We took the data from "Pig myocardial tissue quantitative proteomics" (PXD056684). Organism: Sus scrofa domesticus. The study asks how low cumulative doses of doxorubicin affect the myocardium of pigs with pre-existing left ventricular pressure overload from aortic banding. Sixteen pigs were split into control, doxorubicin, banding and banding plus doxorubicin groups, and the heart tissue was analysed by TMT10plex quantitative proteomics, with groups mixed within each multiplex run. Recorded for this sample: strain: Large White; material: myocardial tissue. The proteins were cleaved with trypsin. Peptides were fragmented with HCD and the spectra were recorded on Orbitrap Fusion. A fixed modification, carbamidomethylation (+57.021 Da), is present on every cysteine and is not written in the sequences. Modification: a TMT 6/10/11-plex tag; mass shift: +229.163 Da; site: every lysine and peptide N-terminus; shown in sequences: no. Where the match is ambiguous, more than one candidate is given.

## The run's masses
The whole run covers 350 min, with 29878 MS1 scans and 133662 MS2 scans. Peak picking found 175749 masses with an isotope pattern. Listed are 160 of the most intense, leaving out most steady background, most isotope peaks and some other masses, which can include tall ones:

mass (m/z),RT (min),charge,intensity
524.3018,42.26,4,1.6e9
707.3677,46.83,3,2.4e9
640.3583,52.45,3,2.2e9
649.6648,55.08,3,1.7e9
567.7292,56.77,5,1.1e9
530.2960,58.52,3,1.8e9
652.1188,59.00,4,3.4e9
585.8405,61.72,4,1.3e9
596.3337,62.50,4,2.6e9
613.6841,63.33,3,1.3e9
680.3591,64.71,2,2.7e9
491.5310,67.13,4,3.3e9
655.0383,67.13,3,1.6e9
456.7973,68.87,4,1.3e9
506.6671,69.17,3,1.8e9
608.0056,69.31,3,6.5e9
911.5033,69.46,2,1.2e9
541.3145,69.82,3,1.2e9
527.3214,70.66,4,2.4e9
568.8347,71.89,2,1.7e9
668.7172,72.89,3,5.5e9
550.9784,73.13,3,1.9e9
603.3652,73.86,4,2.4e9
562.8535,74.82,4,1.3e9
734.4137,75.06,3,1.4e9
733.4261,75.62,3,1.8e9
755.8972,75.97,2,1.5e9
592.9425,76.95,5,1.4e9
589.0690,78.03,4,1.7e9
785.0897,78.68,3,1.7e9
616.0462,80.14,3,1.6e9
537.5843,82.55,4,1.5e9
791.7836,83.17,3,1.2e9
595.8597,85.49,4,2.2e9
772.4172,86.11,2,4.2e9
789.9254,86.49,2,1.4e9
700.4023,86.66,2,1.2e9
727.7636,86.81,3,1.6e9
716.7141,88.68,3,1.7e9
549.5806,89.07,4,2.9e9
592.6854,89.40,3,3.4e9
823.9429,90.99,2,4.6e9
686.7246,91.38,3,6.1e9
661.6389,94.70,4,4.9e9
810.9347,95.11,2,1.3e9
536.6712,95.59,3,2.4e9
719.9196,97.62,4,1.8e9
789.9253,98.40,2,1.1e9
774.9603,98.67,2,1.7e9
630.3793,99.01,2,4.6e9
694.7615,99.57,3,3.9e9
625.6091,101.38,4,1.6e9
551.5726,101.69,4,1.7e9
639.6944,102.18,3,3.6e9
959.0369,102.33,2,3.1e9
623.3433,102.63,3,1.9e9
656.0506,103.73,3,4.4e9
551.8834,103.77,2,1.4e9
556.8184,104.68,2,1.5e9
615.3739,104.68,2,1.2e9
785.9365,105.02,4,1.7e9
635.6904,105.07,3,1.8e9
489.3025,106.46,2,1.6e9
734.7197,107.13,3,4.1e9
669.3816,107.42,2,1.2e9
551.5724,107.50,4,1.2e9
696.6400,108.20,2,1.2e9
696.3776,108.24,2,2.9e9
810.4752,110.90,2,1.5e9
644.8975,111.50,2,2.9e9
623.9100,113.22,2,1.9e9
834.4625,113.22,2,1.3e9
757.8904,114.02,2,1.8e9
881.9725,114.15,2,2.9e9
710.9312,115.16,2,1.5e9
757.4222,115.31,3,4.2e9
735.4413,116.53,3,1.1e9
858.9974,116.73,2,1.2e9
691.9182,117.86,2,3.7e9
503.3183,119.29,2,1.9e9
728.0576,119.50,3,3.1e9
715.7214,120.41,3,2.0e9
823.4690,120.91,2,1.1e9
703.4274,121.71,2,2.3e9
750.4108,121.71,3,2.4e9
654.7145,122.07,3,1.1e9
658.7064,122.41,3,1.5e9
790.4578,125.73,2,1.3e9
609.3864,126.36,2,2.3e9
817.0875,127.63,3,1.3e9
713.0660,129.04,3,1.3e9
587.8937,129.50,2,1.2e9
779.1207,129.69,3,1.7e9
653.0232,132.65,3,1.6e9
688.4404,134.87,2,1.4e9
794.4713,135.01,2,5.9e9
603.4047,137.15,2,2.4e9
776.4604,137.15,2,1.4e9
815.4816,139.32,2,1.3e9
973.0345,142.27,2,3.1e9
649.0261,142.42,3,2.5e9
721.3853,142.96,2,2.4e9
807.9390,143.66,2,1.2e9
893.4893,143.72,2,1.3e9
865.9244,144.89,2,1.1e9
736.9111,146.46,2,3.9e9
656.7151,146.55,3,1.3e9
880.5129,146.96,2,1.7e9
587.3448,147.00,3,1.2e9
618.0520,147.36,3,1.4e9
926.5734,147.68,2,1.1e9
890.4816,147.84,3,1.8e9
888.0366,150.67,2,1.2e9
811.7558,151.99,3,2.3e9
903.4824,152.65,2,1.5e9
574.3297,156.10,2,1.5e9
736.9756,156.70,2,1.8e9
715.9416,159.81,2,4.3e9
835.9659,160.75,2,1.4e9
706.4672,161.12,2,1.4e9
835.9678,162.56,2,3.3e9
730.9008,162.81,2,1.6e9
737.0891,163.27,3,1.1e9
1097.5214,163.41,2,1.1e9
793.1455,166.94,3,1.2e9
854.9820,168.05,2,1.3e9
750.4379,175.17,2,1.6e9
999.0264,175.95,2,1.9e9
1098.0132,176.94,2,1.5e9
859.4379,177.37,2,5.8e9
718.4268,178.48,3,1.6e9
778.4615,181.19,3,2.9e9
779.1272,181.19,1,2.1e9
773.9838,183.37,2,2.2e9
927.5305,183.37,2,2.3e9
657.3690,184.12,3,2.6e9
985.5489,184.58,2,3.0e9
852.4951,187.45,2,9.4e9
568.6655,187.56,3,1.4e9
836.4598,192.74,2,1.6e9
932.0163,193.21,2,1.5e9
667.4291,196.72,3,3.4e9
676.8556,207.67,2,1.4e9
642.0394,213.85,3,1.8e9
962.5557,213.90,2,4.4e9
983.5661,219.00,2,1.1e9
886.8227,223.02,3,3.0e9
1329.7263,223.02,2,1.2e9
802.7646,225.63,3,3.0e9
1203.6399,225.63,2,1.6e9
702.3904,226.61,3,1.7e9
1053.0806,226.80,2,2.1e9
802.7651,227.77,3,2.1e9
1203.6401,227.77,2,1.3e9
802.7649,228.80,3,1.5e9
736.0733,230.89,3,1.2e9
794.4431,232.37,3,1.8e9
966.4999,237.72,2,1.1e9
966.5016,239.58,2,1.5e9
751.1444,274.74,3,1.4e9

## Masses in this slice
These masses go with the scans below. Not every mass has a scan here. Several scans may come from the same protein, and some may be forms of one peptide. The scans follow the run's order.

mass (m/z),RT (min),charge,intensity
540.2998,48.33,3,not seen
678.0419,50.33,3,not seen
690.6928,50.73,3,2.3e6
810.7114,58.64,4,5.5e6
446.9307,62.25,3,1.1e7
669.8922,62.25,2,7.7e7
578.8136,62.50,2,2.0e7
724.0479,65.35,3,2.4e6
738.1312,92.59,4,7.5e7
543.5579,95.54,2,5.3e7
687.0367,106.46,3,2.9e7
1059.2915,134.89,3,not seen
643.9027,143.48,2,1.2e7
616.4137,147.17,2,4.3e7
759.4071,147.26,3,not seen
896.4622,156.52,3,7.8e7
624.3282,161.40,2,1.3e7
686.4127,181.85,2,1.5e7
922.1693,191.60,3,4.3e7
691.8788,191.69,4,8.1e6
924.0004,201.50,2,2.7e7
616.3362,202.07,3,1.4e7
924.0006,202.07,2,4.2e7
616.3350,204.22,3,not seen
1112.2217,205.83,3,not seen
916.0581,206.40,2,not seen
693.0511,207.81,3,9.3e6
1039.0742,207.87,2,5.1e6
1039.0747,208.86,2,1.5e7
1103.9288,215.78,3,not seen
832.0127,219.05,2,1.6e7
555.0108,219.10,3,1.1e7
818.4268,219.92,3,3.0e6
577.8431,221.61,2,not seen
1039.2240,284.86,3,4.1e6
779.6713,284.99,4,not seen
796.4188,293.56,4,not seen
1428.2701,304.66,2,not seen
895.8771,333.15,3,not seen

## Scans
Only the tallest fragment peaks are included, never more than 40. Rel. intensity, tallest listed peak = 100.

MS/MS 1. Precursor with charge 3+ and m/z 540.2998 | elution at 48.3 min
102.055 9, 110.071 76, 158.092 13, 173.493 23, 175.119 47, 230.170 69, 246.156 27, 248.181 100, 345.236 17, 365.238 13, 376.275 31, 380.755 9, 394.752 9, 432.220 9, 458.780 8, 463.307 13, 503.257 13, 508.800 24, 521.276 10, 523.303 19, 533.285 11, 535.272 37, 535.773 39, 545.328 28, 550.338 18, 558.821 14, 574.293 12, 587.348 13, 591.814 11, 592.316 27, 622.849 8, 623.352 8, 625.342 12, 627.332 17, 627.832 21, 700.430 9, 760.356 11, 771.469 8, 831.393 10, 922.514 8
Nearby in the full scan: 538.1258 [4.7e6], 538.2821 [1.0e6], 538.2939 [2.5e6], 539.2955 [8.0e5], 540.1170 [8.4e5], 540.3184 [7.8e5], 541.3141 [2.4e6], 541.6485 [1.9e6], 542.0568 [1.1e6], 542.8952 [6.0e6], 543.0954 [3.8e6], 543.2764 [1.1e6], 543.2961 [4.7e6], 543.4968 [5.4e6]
Matched peaks: 175.119 is y1; 246.156 is y2; 432.220 is y4; 503.257 is y5; 574.293 is y6; 760.356 is y8; 831.393 is y9; 394.752 is b5(2+); 458.780 is b7(2+); 523.303 is b8(2+); 558.821 is b9(2+); 622.849 is b11(2+); 158.092 is y1-17; 535.272 is y12-17(2+); 587.348 is b3-17; 700.430 is b4-17; 771.469 is b5-17; 102.055 is E immonium; 230.170 is cleaved tag; 535.773 is y12-17(2+)+i; 623.352 is b11(2+)+i
Shortlist:
  RFALAAGEAAGEAR, probability 99%
Protein: cysteine--tRNA ligase (CARS2, A0A8D1FZ34)

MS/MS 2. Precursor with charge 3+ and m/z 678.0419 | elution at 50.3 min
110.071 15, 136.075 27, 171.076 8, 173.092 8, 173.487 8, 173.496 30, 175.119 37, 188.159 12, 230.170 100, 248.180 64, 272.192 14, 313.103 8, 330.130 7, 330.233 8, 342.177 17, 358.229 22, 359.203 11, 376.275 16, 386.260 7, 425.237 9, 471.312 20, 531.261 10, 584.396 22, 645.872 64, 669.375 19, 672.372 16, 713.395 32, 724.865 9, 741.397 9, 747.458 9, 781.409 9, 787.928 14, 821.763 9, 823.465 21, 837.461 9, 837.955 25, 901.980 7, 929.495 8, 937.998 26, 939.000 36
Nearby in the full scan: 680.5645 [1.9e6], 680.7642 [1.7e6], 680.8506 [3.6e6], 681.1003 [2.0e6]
Matched peaks: 175.119 is y1; 359.203 is y3; 713.395 is y7; 724.865 is y13(2+); 781.409 is y14(2+); 837.955 is y15(2+); 358.229 is b1; 471.312 is b2; 584.396 is b3; 747.458 is b4; 787.928 is b12(2+); 837.461 is b13(2+); 929.495 is b15(2+); 342.177 is y3-17; 330.233 is a1; 672.372 is p-17(3+); 136.075 is Y immonium; 230.170 is cleaved tag
Shortlist:
  QLIYSTNNRPTGVPSR, probability 99%
Protein: Immunoglobulin V-set domain-containing protein (A0A8D1T030)

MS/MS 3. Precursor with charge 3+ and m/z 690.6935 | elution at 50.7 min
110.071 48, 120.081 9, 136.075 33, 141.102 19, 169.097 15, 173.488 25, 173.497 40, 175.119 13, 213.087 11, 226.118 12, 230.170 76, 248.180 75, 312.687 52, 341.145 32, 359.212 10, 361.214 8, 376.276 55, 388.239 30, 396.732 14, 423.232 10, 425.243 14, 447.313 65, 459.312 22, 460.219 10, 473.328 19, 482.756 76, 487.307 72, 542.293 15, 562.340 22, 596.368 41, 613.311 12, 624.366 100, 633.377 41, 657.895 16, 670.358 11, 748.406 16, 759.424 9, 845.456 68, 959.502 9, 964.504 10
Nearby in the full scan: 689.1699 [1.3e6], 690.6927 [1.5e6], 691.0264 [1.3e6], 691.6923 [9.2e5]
Matched peaks: 376.276 is y1; 447.313 is y2; 562.340 is y3; 633.377 is y4; 748.406 is y5; 845.456 is y6; 423.232 is y6(2+); 959.502 is y7; 388.239 is b2; 487.307 is b3; 624.366 is b4; 312.687 is b4(2+); 361.214 is b5(2+); 396.732 is b6(2+); 425.243 is b7(2+); 964.504 is b8; 482.756 is b8(2+); 613.311 is b10(2+); 459.312 is a3; 596.368 is a4; 141.102 is internal-PA-28; 169.097 is internal-PA; 213.087 is internal-PD; 226.118 is internal-PAG; 341.145 is internal-PAGD; 110.071 is H immonium; 120.081 is F immonium; 230.170 is cleaved tag
Shortlist:
  GTVHPAGDFNPDADAK, probability 99%
Protein: Annexin (A0A8D0RSK3)

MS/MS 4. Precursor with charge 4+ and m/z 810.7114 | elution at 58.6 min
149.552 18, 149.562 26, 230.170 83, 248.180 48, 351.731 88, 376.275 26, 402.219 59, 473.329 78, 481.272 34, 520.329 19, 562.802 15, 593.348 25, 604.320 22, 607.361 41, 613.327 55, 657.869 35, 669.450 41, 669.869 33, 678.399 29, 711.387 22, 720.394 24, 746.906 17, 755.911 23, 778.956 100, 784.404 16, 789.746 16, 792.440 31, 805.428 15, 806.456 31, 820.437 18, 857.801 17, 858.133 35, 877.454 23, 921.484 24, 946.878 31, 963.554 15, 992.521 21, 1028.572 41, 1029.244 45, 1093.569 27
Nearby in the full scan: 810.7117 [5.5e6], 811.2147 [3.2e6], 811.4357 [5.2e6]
Matched peaks: 376.275 is y1; 473.329 is y2; 669.450 is y4; 963.554 is y14(2+); 946.878 is y20(3+); 402.219 is b2; 593.348 is b7(2+); 657.869 is b8(2+); 857.801 is b18(3+); 806.456 is p-17(4+); 230.170 is cleaved tag; 858.133 is b18(3+)+i
Shortlist:
  GDPTKVEEPQQESTASAKPVPK, probability 90%
Protein: Fetuin B (FETUB, F1SFI6)

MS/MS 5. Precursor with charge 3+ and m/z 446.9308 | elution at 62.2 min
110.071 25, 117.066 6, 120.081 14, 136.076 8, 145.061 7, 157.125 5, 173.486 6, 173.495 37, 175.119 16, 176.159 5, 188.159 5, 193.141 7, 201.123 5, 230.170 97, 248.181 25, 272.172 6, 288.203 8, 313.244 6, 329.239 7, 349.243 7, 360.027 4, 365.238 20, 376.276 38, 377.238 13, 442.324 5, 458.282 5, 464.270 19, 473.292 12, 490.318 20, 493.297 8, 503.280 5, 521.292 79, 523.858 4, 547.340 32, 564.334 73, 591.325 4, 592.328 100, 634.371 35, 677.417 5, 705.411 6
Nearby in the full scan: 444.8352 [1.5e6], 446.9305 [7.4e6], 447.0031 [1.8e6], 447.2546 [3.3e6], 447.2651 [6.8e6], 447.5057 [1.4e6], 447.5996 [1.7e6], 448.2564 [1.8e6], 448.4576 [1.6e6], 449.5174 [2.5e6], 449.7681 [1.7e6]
Matched peaks: 376.276 is y1; 490.318 is y2; 547.340 is y3; 634.371 is y4; 377.238 is b1; 464.270 is b2; 521.292 is b3; 592.328 is b4; 705.411 is b5; 473.292 is y2-17; 503.280 is b3-18; 349.243 is a1; 493.297 is a3; 564.334 is a4; 677.417 is a5; 117.066 is internal-SG-28; 145.061 is internal-SG; 201.123 is internal-IS; 120.081 is F immonium; 230.170 is cleaved tag
Shortlist:
  FSGAISGNK, probability 99%
Protein: Immunoglobulin V-set domain-containing protein (A0A8D1T030)

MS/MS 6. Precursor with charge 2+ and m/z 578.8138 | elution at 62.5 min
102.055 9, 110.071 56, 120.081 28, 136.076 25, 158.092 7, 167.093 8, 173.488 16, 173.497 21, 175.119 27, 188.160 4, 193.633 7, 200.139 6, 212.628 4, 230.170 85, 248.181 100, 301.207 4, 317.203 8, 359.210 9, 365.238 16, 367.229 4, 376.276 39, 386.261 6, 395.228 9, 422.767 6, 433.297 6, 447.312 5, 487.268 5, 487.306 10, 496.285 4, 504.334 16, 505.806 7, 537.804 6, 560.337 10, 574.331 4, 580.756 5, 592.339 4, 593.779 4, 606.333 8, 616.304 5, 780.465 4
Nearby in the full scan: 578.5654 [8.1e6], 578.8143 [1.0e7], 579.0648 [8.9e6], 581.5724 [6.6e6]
Matched peaks: none made
Shortlist: none found

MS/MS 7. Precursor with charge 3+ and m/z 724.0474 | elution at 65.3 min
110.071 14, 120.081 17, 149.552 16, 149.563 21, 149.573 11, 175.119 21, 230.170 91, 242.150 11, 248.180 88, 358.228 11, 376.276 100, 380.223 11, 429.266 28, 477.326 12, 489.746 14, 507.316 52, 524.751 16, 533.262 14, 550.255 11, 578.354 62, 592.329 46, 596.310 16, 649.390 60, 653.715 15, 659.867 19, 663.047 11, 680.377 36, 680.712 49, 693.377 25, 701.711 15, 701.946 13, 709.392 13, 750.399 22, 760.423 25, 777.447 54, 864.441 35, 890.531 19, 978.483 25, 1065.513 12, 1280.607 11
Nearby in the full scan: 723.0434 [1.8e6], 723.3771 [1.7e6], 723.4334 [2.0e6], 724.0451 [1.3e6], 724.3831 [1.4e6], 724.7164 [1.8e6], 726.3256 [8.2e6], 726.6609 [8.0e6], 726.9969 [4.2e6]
Matched peaks: 376.276 is y1; 507.316 is y2; 578.354 is y3; 649.390 is y4; 777.447 is y5; 890.531 is y6; 358.228 is b1; 429.266 is b2; 592.329 is b3; 693.377 is b4; 750.399 is b5; 864.441 is b6; 978.483 is b7; 1065.513 is b8; 1280.607 is b10; 760.423 is y5-17; 242.150 is internal-QI; 230.170 is cleaved tag
Shortlist:
  QAYTGNNSSQIQAAMK, probability 99%
Protein: Mitochondrial import receptor subunit TOM70 (TOMM70, A0A4X1UUK9)

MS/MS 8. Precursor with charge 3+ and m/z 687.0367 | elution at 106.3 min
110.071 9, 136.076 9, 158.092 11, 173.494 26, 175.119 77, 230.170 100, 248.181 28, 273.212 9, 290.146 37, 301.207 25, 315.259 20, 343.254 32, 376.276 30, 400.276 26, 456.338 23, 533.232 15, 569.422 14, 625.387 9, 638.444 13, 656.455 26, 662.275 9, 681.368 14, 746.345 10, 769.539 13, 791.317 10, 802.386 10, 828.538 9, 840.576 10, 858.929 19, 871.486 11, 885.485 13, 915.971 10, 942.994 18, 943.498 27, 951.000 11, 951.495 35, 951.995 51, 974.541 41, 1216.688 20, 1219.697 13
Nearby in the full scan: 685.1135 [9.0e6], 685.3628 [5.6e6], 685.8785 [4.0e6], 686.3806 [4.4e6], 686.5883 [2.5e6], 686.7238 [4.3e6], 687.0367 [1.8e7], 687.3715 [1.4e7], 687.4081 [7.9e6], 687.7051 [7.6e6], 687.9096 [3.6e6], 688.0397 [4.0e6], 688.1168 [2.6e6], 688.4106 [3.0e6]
Matched peaks: 175.119 is y1; 290.146 is y2; 533.232 is y5; 662.275 is y6; 791.317 is y7; 802.386 is y15(2+); 858.929 is y16(2+); 343.254 is b1; 456.338 is b2; 569.422 is b3; 656.455 is b4; 769.539 is b5; 840.576 is b6; 885.485 is b15(2+); 942.994 is b16(2+); 158.092 is y1-17; 638.444 is b4-18; 315.259 is a1; 681.368 is p-17(3+); 230.170 is cleaved tag; 943.498 is b16(2+)+i
Shortlist:
  ILISLATGNREEGGEDR, probability 99%
Protein: Annexin (A0A8D0RSK3)

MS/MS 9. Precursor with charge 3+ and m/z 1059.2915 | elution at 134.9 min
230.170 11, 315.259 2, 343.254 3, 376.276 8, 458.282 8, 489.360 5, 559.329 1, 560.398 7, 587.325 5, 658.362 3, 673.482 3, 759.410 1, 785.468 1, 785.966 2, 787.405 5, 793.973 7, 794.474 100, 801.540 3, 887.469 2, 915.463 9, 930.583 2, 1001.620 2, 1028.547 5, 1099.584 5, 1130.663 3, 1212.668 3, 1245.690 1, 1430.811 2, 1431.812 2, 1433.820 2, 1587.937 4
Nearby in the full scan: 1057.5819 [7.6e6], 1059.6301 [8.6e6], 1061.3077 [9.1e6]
Matched peaks: none made
Shortlist: no reliable match

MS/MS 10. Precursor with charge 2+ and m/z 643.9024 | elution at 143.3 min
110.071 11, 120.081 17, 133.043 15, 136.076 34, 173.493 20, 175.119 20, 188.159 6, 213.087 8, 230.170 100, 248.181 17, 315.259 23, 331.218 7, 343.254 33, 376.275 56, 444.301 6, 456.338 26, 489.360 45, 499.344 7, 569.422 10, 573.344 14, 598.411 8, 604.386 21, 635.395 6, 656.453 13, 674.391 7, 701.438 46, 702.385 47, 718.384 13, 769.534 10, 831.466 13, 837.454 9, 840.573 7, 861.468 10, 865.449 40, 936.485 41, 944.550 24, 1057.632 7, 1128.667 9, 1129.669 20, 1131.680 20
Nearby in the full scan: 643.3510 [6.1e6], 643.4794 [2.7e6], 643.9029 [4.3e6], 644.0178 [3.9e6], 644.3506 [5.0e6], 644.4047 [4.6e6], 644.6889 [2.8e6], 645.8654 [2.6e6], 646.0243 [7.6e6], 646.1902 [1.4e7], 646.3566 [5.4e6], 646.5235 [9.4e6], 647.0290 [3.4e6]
Relative to scan 8, the neutral mass is about 772.30 Da lighter. The peaks in common include that scan's b1, b2, b3, b4, b5, b6 and y1.
Matched peaks: 175.119 is y1; 718.384 is y7; 831.466 is y8; 944.550 is y9; 343.254 is b1; 456.338 is b2; 569.422 is b3; 656.453 is b4; 769.534 is b5; 840.573 is b6; 315.259 is a1; 230.170 is cleaved tag
Shortlist:
  ILISLATGNR, probability 99%
Protein: Annexin (A0A8D0RSK3)

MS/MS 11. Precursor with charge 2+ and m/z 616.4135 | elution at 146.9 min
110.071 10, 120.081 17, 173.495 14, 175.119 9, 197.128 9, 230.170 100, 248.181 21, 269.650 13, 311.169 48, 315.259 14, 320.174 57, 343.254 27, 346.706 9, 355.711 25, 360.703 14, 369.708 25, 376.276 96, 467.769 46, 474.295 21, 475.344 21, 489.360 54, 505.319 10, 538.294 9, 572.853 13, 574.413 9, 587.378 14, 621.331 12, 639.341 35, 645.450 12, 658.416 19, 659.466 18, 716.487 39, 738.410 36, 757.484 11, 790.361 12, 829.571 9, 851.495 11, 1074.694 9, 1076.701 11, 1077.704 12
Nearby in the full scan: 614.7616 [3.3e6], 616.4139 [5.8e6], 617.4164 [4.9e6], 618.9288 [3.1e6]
Matched peaks: 376.276 is y1; 475.344 is y2; 574.413 is y3; 645.450 is y4; 343.254 is b1; 474.295 is b2; 587.378 is b3; 658.416 is b4; 757.484 is b5; 315.259 is a1; 230.170 is cleaved tag
Shortlist:
  LMLAVVK, probability 99%
Protein: Annexin (A0A8D0RSK3)

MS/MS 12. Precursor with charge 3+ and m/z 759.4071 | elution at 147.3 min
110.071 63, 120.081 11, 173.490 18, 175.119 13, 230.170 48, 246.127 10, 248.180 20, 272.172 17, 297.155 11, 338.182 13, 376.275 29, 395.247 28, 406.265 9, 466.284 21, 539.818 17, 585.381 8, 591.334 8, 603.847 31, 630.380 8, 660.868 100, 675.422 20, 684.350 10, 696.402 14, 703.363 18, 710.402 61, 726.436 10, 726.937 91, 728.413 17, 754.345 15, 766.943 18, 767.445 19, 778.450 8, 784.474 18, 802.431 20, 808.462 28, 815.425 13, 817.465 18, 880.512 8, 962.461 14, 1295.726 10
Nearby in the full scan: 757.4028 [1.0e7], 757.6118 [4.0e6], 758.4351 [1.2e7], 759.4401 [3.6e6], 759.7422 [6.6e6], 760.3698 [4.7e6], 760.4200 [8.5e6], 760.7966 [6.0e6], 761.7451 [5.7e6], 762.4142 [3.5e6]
Matched peaks: 395.247 is b3(2+); 466.284 is b5(2+); 539.818 is b6(2+); 603.847 is b7(2+); 660.868 is b8(2+); 710.402 is b9(2+); 766.943 is b10(2+); 817.465 is b11(2+); 808.462 is b11-18(2+); 338.182 is internal-THV; 110.071 is H immonium; 120.081 is F immonium; 230.170 is cleaved tag; 767.445 is b10(2+)+i
Shortlist:
  SKDAAFQNVLTHVCLD, probability 99%
Protein: Outer mitochondrial transmembrane helix translocase (ATAD1, A0A8D1LN75)

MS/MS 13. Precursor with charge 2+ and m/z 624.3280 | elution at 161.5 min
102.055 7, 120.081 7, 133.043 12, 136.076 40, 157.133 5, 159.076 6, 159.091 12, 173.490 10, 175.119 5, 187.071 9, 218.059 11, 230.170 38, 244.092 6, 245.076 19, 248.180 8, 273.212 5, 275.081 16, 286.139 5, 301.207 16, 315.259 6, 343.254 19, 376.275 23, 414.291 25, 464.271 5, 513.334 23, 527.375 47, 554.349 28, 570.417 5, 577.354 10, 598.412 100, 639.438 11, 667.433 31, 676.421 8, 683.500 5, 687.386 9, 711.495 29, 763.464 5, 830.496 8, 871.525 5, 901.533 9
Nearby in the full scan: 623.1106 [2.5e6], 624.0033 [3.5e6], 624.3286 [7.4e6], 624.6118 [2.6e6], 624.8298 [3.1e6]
Matched peaks: 301.207 is b1; 414.291 is b2; 527.375 is b3; 598.412 is b4; 711.495 is b5; 871.525 is b6; 245.076 is y2-18; 273.212 is a1; 570.417 is a4; 683.500 is a5; 244.092 is internal-GGE; 275.081 is internal-CGG; 102.055 is E immonium; 133.043 is C(cam) immonium; 230.170 is cleaved tag
Shortlist:
  ALLAICGGED, probability 99%
Protein: Annexin (A0A8D0RSK3)

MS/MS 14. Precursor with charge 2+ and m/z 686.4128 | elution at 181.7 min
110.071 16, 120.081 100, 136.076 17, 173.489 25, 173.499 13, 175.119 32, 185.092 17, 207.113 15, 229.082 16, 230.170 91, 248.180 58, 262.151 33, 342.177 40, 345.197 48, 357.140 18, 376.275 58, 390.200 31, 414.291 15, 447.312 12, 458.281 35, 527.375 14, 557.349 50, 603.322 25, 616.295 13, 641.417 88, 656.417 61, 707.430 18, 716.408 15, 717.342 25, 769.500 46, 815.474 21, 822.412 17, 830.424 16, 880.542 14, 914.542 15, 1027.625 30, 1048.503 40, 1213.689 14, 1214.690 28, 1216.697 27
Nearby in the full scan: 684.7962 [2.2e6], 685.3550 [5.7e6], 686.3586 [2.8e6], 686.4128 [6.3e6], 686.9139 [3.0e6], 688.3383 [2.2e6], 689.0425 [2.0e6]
Matched peaks: 175.119 is y1; 262.151 is y2; 603.322 is y5; 716.408 is y6; 815.474 is y7; 914.542 is y8; 1027.625 is y9; 345.197 is b1; 458.281 is b2; 557.349 is b3; 656.417 is b4; 769.500 is b5; 342.177 is y3-17; 185.092 is internal-PS; 120.081 is F immonium; 230.170 is cleaved tag
Shortlist:
  DLVVLPFPSR, probability 99%
Protein: Fetuin B (FETUB, F1SFI6)

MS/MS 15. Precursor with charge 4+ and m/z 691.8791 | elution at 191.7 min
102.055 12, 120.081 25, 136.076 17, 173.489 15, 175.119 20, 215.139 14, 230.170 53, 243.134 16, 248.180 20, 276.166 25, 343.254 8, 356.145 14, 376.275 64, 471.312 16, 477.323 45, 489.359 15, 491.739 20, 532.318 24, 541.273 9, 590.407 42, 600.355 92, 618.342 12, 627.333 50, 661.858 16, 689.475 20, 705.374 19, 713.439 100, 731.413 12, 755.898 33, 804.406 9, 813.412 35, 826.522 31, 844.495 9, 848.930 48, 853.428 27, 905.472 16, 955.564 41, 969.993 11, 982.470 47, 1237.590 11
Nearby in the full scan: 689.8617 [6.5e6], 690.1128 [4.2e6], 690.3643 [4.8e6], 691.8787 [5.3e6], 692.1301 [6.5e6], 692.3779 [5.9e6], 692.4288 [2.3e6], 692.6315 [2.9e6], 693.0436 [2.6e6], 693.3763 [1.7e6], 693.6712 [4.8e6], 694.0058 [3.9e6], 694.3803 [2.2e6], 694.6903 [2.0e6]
Matched peaks: 175.119 is y1; 276.166 is y2; 532.318 is y7(2+); 618.342 is y9(2+); 661.858 is y10(2+); 705.374 is y11(2+); 755.898 is y12(2+); 813.412 is y13(2+); 848.930 is y14(2+); 905.472 is y15(2+); 969.993 is y16(2+); 471.312 is b3; 600.355 is b4; 713.439 is b5; 826.522 is b6; 955.564 is b7; 804.406 is y13-18(2+); 215.139 is internal-EI-28; 243.134 is internal-EI; 102.055 is E immonium; 230.170 is cleaved tag
Shortlist:
  VAAEILEIADTSSGDKTSLETR, probability 99%
Protein: Annexin (A0A8D0RSK3)

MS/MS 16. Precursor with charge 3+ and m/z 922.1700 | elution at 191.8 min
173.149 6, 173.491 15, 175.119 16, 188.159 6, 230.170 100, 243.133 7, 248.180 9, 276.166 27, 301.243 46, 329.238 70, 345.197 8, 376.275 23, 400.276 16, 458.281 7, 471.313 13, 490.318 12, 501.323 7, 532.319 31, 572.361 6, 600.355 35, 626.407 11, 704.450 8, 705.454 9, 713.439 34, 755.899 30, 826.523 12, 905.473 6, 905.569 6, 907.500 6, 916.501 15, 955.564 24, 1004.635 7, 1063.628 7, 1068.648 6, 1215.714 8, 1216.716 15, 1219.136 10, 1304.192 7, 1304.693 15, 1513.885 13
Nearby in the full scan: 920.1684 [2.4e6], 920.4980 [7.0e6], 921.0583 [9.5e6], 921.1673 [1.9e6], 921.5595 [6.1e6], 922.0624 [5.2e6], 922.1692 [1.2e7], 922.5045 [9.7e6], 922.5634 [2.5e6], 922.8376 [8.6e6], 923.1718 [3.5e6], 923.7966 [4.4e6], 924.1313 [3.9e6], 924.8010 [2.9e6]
Same neutral mass as scan 15, at another charge and at about the same time. The peaks in common include scan 15's b5, b6, b7, y1, y2, y7(2+), y12(2+) and y15(2+).
Matched peaks: 175.119 is y1; 276.166 is y2; 1063.628 is y7; 532.319 is y7(2+); 755.899 is y12(2+); 905.473 is y15(2+); 329.238 is b1; 400.276 is b2; 471.313 is b3; 600.355 is b4; 713.439 is b5; 826.523 is b6; 955.564 is b7; 1068.648 is b8; 1304.693 is y10-18; 301.243 is a1; 572.361 is a4; 916.501 is p-17(3+); 243.133 is internal-EI; 230.170 is cleaved tag
Shortlist:
  VAAEILEIADTSSGDKTSLETR, probability 99%
Protein: Annexin (A0A8D0RSK3)
Looks chimeric with: VPSLPDVTVTLGGK/2 at m/z 921.06, with 376.275 is y1; 490.318 is y3; 626.407 is b4; 704.450 is y5; 1215.714 is y10

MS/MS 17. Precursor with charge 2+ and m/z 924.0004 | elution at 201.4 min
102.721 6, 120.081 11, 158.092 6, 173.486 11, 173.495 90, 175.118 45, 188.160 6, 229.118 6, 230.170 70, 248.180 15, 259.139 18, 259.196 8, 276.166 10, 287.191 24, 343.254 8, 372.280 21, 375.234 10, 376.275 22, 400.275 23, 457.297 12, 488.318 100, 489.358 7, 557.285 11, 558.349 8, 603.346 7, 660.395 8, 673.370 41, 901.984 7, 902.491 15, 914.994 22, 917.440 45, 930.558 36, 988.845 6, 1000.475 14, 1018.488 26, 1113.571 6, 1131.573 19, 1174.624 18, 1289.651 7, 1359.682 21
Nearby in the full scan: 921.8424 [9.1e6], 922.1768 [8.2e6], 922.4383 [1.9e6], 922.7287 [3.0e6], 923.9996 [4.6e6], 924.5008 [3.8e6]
Matched peaks: 175.118 is y1; 276.166 is y2; 375.234 is y3; 488.318 is y4; 603.346 is y5; 930.558 is y8; 1174.624 is y10; 1289.651 is y11; 287.191 is b1; 400.275 is b2; 457.297 is b3; 558.349 is b4; 673.370 is b5; 917.440 is b7; 1018.488 is b8; 1131.573 is b9; 1359.682 is b11; 158.092 is y1-17; 259.139 is y2-17; 1000.475 is b8-18; 259.196 is a1; 372.280 is a2; 914.994 is p-18(2+); 229.118 is internal-ID; 230.170 is cleaved tag
Shortlist:
  GLGTDEDTIIDIVTR, probability 99%
Protein: Annexin (A0A8D0RSK3)

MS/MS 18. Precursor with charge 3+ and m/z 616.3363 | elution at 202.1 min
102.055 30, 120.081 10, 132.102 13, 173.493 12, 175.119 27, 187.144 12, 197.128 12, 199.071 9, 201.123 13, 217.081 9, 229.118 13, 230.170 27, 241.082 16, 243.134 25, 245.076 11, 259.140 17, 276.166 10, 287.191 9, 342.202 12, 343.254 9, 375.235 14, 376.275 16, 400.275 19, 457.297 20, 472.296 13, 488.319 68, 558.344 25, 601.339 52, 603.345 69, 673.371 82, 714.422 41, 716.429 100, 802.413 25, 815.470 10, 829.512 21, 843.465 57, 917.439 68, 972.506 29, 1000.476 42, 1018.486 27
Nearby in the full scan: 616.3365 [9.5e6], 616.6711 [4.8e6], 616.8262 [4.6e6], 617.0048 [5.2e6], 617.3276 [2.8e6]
The same neutral mass as scan 17, at another charge. Shared peaks include scan 17's b5, b7, b8, y1, y2, y3, y4 and y5.
Matched peaks: 175.119 is y1; 276.166 is y2; 375.235 is y3; 488.319 is y4; 603.345 is y5; 716.429 is y6; 829.512 is y7; 287.191 is b1; 400.275 is b2; 457.297 is b3; 558.344 is b4; 673.371 is b5; 802.413 is b6; 917.439 is b7; 1018.486 is b8; 259.140 is y2-17; 1000.476 is b8-18; 199.071 is internal-TD-18; 201.123 is internal-VT; 217.081 is internal-TD; 229.118 is internal-ID; 245.076 is internal-DE; 342.202 is internal-IID; 102.055 is E immonium; 230.170 is cleaved tag
Shortlist:
  GLGTDEDTIIDIVTR, probability 99%
Protein: Annexin (A0A8D0RSK3)

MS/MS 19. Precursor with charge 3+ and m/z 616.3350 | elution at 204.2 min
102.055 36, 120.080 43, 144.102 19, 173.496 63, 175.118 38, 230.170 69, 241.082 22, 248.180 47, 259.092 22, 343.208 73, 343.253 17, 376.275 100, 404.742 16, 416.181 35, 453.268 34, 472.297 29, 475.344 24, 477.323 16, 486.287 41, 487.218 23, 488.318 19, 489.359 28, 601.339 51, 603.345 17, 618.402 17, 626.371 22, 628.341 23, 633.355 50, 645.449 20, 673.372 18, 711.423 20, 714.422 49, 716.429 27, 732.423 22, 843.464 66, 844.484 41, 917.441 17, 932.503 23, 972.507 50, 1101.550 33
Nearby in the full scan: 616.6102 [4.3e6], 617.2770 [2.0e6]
Same neutral mass as scan 17, in a different charge state, but 3 min later. The peaks in common include scan 17's b5, b7, y1, y4 and y5.
Matched peaks: 175.118 is y1; 488.318 is y4; 603.345 is y5; 716.429 is y6; 673.372 is b5; 917.441 is b7; 102.055 is E immonium; 230.170 is cleaved tag
Shortlist:
  GLGTDEDTIIDIVTR, probability 90%
Protein: Annexin (A0A8D0RSK3)

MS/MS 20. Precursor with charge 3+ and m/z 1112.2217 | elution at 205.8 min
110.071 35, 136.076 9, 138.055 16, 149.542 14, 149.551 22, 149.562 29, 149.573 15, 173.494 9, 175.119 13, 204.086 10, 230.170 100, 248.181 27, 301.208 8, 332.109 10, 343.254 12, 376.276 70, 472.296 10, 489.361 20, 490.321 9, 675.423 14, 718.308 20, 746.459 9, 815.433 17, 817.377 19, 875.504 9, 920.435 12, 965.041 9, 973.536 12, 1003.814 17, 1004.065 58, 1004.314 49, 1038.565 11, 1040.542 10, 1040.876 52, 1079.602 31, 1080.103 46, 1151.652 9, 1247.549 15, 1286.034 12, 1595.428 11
Matched peaks: 376.276 is y1; 489.361 is y2; 675.423 is y4; 746.459 is y5; 875.504 is y6; 1038.565 is y7; 1151.652 is y8; 718.308 is b4; 817.377 is b5; 1247.549 is b9; 332.109 is internal-SED; 110.071 is H immonium; 136.076 is Y immonium; 230.170 is cleaved tag
Shortlist:
  EEDDVVSEDLVHQDVQDLYEAGELK at M+2, probability 90%
Protein: Annexin (A0A8D0RSK3)

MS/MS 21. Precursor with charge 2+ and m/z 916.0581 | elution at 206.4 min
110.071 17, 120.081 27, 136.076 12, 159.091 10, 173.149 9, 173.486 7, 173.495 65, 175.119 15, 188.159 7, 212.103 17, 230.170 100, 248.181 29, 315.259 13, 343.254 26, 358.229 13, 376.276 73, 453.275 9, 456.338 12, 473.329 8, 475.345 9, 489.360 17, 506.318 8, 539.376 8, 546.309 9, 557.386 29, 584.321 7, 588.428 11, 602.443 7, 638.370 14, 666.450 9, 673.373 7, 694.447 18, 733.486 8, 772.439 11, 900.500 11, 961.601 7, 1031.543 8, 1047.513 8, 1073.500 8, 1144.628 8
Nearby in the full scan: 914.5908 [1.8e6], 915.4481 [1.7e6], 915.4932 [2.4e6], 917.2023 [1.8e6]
Matched peaks: 376.276 is y1; 475.345 is y2; 588.428 is y3; 358.229 is b1; 546.309 is b3; 900.500 is b7; 1031.543 is b8; 1144.628 is b9; 230.170 is cleaved tag
Shortlist:
  QTSPVSAMLVLVK, probability 99%
Protein: EGF-containing fibulin-like extracellular matrix protein 1 (EFEMP1, A0A4X1WBU1)

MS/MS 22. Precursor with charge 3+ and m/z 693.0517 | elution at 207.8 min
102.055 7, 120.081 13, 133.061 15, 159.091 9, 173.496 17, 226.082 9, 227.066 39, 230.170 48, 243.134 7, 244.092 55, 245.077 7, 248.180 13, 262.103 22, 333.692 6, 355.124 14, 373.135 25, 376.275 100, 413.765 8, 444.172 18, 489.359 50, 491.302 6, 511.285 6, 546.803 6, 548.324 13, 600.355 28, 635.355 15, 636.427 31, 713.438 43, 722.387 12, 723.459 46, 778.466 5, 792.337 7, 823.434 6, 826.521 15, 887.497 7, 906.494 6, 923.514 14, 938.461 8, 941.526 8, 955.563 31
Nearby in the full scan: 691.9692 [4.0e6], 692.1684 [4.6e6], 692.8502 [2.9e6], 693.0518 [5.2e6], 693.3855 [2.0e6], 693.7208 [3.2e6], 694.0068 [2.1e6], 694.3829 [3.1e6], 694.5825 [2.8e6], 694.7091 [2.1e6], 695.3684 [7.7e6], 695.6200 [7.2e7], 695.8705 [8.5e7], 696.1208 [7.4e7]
Relative to scan 15, this peptide measures about 687.35 Da lighter. The peaks in common include scan 15's b4, b5, b6 and b7.
Matched peaks: 376.275 is y1; 491.302 is y2; 548.324 is y3; 635.355 is y4; 722.387 is y5; 823.434 is y6; 938.461 is y7; 600.355 is b4; 713.438 is b5; 826.521 is b6; 955.563 is b7; 102.055 is E immonium; 230.170 is cleaved tag
Shortlist:
  VAAEILEIADTSSGDK, probability 99%
Protein: Annexin (A0A8D0RSK3)

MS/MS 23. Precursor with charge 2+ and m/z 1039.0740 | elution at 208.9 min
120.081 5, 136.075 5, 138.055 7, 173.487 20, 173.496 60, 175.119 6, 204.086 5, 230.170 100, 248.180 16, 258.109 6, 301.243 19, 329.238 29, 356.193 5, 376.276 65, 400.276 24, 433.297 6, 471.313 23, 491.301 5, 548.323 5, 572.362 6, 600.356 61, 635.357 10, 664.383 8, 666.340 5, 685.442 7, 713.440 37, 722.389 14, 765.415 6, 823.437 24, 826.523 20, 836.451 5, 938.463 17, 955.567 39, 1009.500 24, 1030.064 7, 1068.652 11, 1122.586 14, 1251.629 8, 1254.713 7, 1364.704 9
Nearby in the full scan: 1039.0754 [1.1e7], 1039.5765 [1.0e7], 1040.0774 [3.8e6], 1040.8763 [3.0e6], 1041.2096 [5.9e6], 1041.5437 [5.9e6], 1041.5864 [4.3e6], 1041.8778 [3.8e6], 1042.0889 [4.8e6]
The same neutral mass as scan 22, at another charge. Recurring here: that scan's b7, y1, y2, y3, y4, y5, y6 and y7.
Matched peaks: 376.276 is y1; 491.301 is y2; 548.323 is y3; 635.357 is y4; 722.389 is y5; 823.437 is y6; 938.463 is y7; 1009.500 is y8; 1122.586 is y9; 1251.629 is y10; 1364.704 is y11; 329.238 is b1; 400.276 is b2; 471.313 is b3; 600.356 is b4; 713.440 is b5; 826.523 is b6; 955.567 is b7; 1068.652 is b8; 1254.713 is b10; 301.243 is a1; 572.362 is a4; 685.442 is a5; 1030.064 is p-18(2+); 230.170 is cleaved tag
Shortlist:
  VAAEILEIADTSSGDK, probability 99%
Protein: Annexin (A0A8D0RSK3)

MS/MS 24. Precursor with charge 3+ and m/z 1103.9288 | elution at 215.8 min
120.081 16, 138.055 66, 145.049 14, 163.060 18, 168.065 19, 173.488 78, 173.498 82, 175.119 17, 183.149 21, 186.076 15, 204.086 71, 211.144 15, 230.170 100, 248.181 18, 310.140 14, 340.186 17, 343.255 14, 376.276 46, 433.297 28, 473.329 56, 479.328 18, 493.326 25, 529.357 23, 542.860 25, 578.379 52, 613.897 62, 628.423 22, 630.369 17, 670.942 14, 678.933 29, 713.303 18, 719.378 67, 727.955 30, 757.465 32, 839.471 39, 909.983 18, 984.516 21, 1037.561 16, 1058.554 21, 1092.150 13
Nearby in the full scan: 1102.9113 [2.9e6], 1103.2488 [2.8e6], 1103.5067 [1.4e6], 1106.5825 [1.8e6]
Matched peaks: none made
Shortlist: unidentified

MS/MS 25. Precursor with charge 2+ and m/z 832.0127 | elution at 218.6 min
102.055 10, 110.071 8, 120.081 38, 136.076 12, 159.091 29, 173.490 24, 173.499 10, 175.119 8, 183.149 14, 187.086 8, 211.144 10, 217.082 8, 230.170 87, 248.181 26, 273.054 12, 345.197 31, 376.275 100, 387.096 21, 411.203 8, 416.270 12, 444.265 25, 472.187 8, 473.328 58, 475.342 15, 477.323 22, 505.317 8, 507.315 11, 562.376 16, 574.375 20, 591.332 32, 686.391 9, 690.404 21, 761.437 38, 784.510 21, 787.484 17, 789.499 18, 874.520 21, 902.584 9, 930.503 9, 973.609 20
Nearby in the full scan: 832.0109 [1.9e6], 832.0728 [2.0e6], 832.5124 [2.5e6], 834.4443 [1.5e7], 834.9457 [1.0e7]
Matched peaks: 376.275 is y1; 475.342 is y2; 562.376 is y3; 789.499 is y5; 902.584 is y6; 345.197 is b1; 444.265 is b2; 591.332 is b3; 690.404 is b4; 761.437 is b5; 874.520 is b6; 416.270 is a2; 120.081 is F immonium; 230.170 is cleaved tag
Shortlist:
  DVFVAIVQSVK, probability 99%
Protein: Annexin (A0A8D0RSK3)

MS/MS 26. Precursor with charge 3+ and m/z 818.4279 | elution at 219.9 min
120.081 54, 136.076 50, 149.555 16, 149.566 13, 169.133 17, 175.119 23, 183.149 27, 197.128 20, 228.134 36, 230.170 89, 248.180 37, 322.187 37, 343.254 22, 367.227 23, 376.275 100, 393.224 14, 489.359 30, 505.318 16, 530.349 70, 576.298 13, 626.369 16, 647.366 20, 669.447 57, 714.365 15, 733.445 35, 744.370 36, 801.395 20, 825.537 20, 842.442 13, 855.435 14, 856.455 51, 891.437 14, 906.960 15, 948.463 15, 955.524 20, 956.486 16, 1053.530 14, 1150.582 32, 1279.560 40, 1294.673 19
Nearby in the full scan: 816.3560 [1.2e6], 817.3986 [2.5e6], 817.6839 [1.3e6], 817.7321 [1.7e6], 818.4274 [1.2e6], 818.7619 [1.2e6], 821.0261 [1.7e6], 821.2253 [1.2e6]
Matched peaks: 376.275 is y1; 489.359 is y2; 733.445 is y4; 367.227 is y4(2+); 714.365 is b4; 801.395 is b5; 948.463 is b6; 1279.560 is b9; 669.447 is y4-64; 120.081 is F immonium; 136.076 is Y immonium; 230.170 is cleaved tag
Shortlist:
  SYFSSFTDDIISQPM[Oxidation]LK, probability 90%
Protein: Mitochondrial import receptor subunit TOM70 (TOMM70, A0A4X1UUK9)

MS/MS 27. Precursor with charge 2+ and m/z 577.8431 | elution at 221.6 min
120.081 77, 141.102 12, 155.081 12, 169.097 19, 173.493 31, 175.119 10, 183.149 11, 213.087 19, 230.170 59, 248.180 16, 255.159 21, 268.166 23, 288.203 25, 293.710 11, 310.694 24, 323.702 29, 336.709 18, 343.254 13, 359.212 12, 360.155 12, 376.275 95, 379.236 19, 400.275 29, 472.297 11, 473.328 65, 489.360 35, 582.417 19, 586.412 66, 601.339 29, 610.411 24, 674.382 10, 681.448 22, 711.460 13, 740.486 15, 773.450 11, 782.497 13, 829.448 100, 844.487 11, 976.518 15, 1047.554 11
Matched peaks: none made
Shortlist: none found
A peptide near this m/z would explain some peaks: IGPIATPDFIQNAPGLPK/4 at m/z 577.59, with 376.275 is y1; 400.275 is b2; 473.328 is y2; 586.412 is y3; 610.411 is b4; 681.448 is b5; 740.486 is y5; 782.497 is b6

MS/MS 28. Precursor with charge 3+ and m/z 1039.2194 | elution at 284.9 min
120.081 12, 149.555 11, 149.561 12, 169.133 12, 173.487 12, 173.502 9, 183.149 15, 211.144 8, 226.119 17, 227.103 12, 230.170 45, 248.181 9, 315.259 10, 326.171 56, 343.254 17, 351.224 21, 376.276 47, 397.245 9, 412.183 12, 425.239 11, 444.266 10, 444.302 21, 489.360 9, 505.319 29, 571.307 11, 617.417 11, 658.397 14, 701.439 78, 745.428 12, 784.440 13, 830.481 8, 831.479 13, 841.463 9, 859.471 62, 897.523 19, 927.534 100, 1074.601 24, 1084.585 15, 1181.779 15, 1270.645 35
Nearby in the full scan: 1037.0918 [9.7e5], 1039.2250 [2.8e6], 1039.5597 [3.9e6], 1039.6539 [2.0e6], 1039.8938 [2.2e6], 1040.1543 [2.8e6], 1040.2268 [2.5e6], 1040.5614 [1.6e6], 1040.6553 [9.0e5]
Matched peaks: 376.276 is y1; 505.319 is y2; 701.439 is y4; 351.224 is y4(2+); 830.481 is y5; 927.534 is y6; 1074.601 is y7; 444.266 is b2; 658.397 is b4; 745.428 is b5; 859.471 is b6; 1084.585 is b8; 1270.645 is b10; 841.463 is b6-18; 831.479 is a6; 183.149 is internal-PL-28; 211.144 is internal-PL; 226.119 is internal-PQ; 227.103 is internal-EP; 326.171 is internal-PLD; 412.183 is internal-PQGE; 425.239 is internal-PLDV; 120.081 is F immonium; 230.170 is cleaved tag
Shortlist:
  VDLTSNPQGEPLDVSFLFPEPVEK, probability 99%
Protein: Fetuin B (FETUB, F1SFI6)

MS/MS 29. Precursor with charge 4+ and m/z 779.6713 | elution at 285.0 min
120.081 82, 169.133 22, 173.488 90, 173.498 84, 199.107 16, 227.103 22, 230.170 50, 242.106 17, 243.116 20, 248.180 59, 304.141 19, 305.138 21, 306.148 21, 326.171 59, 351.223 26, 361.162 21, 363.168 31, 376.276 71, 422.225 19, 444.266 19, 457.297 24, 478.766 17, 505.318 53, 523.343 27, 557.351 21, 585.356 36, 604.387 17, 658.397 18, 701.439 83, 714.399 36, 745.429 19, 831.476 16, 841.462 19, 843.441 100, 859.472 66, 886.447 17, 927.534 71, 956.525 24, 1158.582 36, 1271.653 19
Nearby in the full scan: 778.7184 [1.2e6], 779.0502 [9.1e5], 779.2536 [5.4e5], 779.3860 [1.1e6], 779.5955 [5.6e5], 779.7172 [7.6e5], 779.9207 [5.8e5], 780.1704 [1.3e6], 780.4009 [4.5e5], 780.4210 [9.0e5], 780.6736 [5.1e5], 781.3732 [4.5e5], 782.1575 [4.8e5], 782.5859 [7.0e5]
The same neutral mass as scan 28, at another charge and at about the same time. Shared peaks include that scan's b4, b5, b6, y1, y2, y4, y4(2+) and y6.
Matched peaks: 376.276 is y1; 505.318 is y2; 604.387 is y3; 701.439 is y4; 351.223 is y4(2+); 927.534 is y6; 444.266 is b2; 557.351 is b3; 658.397 is b4; 745.429 is b5; 859.472 is b6; 956.525 is b7; 1271.653 is y21-17(2+); 841.462 is b6-18; 831.476 is a6; 199.107 is internal-EP-28; 227.103 is internal-EP; 326.171 is internal-PLD; 120.081 is F immonium; 230.170 is cleaved tag
Shortlist:
  VDLTSNPQGEPLDVSFLFPEPVEK, probability 90%
Protein: Fetuin B (FETUB, F1SFI6)

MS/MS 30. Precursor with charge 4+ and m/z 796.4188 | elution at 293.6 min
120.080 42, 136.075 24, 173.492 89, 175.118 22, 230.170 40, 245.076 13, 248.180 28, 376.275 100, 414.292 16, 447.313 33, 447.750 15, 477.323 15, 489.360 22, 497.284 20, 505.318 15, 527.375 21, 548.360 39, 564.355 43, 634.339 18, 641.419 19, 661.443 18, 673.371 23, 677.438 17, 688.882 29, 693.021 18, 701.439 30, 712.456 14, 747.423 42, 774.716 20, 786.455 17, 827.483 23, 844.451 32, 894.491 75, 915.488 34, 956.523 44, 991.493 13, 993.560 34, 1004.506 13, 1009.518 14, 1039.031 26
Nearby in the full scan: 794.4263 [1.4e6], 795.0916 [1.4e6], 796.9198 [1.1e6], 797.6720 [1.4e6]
Matched peaks: none made
Shortlist: no reliable match

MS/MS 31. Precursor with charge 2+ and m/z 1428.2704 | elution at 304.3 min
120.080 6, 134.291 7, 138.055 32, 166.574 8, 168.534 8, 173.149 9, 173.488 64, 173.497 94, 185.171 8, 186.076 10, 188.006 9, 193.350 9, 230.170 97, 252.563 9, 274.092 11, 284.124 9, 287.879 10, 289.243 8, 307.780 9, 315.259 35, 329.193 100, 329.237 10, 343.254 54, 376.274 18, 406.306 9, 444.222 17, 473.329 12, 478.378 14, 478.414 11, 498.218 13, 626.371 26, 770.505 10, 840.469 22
Matched peaks: none made
Shortlist: no confident match

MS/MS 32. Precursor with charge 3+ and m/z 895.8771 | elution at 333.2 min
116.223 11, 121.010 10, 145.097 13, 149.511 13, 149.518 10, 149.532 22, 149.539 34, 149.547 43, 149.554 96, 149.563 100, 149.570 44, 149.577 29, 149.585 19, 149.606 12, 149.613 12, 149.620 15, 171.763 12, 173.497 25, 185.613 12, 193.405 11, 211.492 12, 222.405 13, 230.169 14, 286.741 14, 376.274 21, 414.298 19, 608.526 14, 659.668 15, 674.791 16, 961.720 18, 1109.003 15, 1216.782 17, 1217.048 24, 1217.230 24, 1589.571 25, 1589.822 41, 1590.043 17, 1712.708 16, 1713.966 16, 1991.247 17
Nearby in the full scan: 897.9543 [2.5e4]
Matched peaks: none made
Shortlist: unidentified

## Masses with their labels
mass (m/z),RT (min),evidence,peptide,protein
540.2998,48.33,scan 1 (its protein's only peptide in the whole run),RFALAAGEAAGEAR,CARS2 (rests on one peptide)
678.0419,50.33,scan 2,QLIYSTNNRPTGVPSR,Immunoglobulin V-set domain-containing protein (A0A8D1T030)
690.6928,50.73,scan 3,GTVHPAGDFNPDADAK,Annexin (A0A8D0RSK3)
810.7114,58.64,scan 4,GDPTKVEEPQQESTASAKPVPK,FETUB
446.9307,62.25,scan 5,FSGAISGNK,Immunoglobulin V-set domain-containing protein (A0A8D1T030)
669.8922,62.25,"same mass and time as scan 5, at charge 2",FSGAISGNK,Immunoglobulin V-set domain-containing protein (A0A8D1T030)
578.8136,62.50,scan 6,no label,-
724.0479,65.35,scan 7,QAYTGNNSSQIQAAMK,TOMM70
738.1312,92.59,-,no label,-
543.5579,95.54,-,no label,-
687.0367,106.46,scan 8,ILISLATGNREEGGEDR,Annexin (A0A8D0RSK3)
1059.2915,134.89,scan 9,no label,-
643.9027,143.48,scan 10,ILISLATGNR,Annexin (A0A8D0RSK3)
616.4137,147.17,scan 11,LMLAVVK,Annexin (A0A8D0RSK3)
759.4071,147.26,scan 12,SKDAAFQNVLTHVCLD,ATAD1
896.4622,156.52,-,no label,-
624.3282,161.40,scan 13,ALLAICGGED,Annexin (A0A8D0RSK3)
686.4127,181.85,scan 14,DLVVLPFPSR,FETUB
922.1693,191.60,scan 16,VAAEILEIADTSSGDKTSLETR,Annexin (A0A8D0RSK3)
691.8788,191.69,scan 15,VAAEILEIADTSSGDKTSLETR,Annexin (A0A8D0RSK3)
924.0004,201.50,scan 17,GLGTDEDTIIDIVTR,Annexin (A0A8D0RSK3)
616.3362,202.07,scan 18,GLGTDEDTIIDIVTR,Annexin (A0A8D0RSK3)
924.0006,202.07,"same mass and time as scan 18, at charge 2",GLGTDEDTIIDIVTR,Annexin (A0A8D0RSK3)
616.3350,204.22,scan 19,GLGTDEDTIIDIVTR,Annexin (A0A8D0RSK3)
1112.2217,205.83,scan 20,EEDDVVSEDLVHQDVQDLYEAGELK at M+2,Annexin (A0A8D0RSK3)
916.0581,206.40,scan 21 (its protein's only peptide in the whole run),QTSPVSAMLVLVK,EFEMP1 (rests on one peptide)
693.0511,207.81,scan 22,VAAEILEIADTSSGDK,Annexin (A0A8D0RSK3)
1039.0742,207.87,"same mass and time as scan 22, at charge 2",VAAEILEIADTSSGDK,Annexin (A0A8D0RSK3)
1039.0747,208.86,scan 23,VAAEILEIADTSSGDK,Annexin (A0A8D0RSK3)
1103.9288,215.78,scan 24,no label,-
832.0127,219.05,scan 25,DVFVAIVQSVK,Annexin (A0A8D0RSK3)
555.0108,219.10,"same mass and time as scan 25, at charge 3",DVFVAIVQSVK,Annexin (A0A8D0RSK3)
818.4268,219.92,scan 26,SYFSSFTDDIISQPM[Oxidation]LK,TOMM70
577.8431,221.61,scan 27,no label,-
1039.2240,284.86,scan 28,VDLTSNPQGEPLDVSFLFPEPVEK,FETUB
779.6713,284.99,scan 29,VDLTSNPQGEPLDVSFLFPEPVEK,FETUB
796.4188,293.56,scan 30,no label,-
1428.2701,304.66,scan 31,no label,-
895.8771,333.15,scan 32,no label,-

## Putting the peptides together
- Scans 2 and 5: 2 peptides of Immunoglobulin V-set domain-containing protein (A0A8D1T030). These scans cover residues 102-126 of its 163 residues.
- Scans 3, 8, 10, 11, 13, 15, 16, 17, 18, 19, 20, 22, 23 and 25: 10 peptides of Annexin (A0A8D0RSK3). These scans cover residues 170-194, 244-250, 358-373, 381-395, 503-519, 528-549, 591-601 and 667-676 of its 676 residues.
- Scans 4, 14, 28 and 29: 3 peptides of Fetuin B (FETUB, F1SFI6). These scans cover residues 273-294 and 323-356 of its 377 residues.
- Scans 7 and 26: 2 peptides of Mitochondrial import receptor subunit TOM70 (TOMM70, A0A4X1UUK9). These scans cover residues 260-276 and 449-464 of its 622 residues.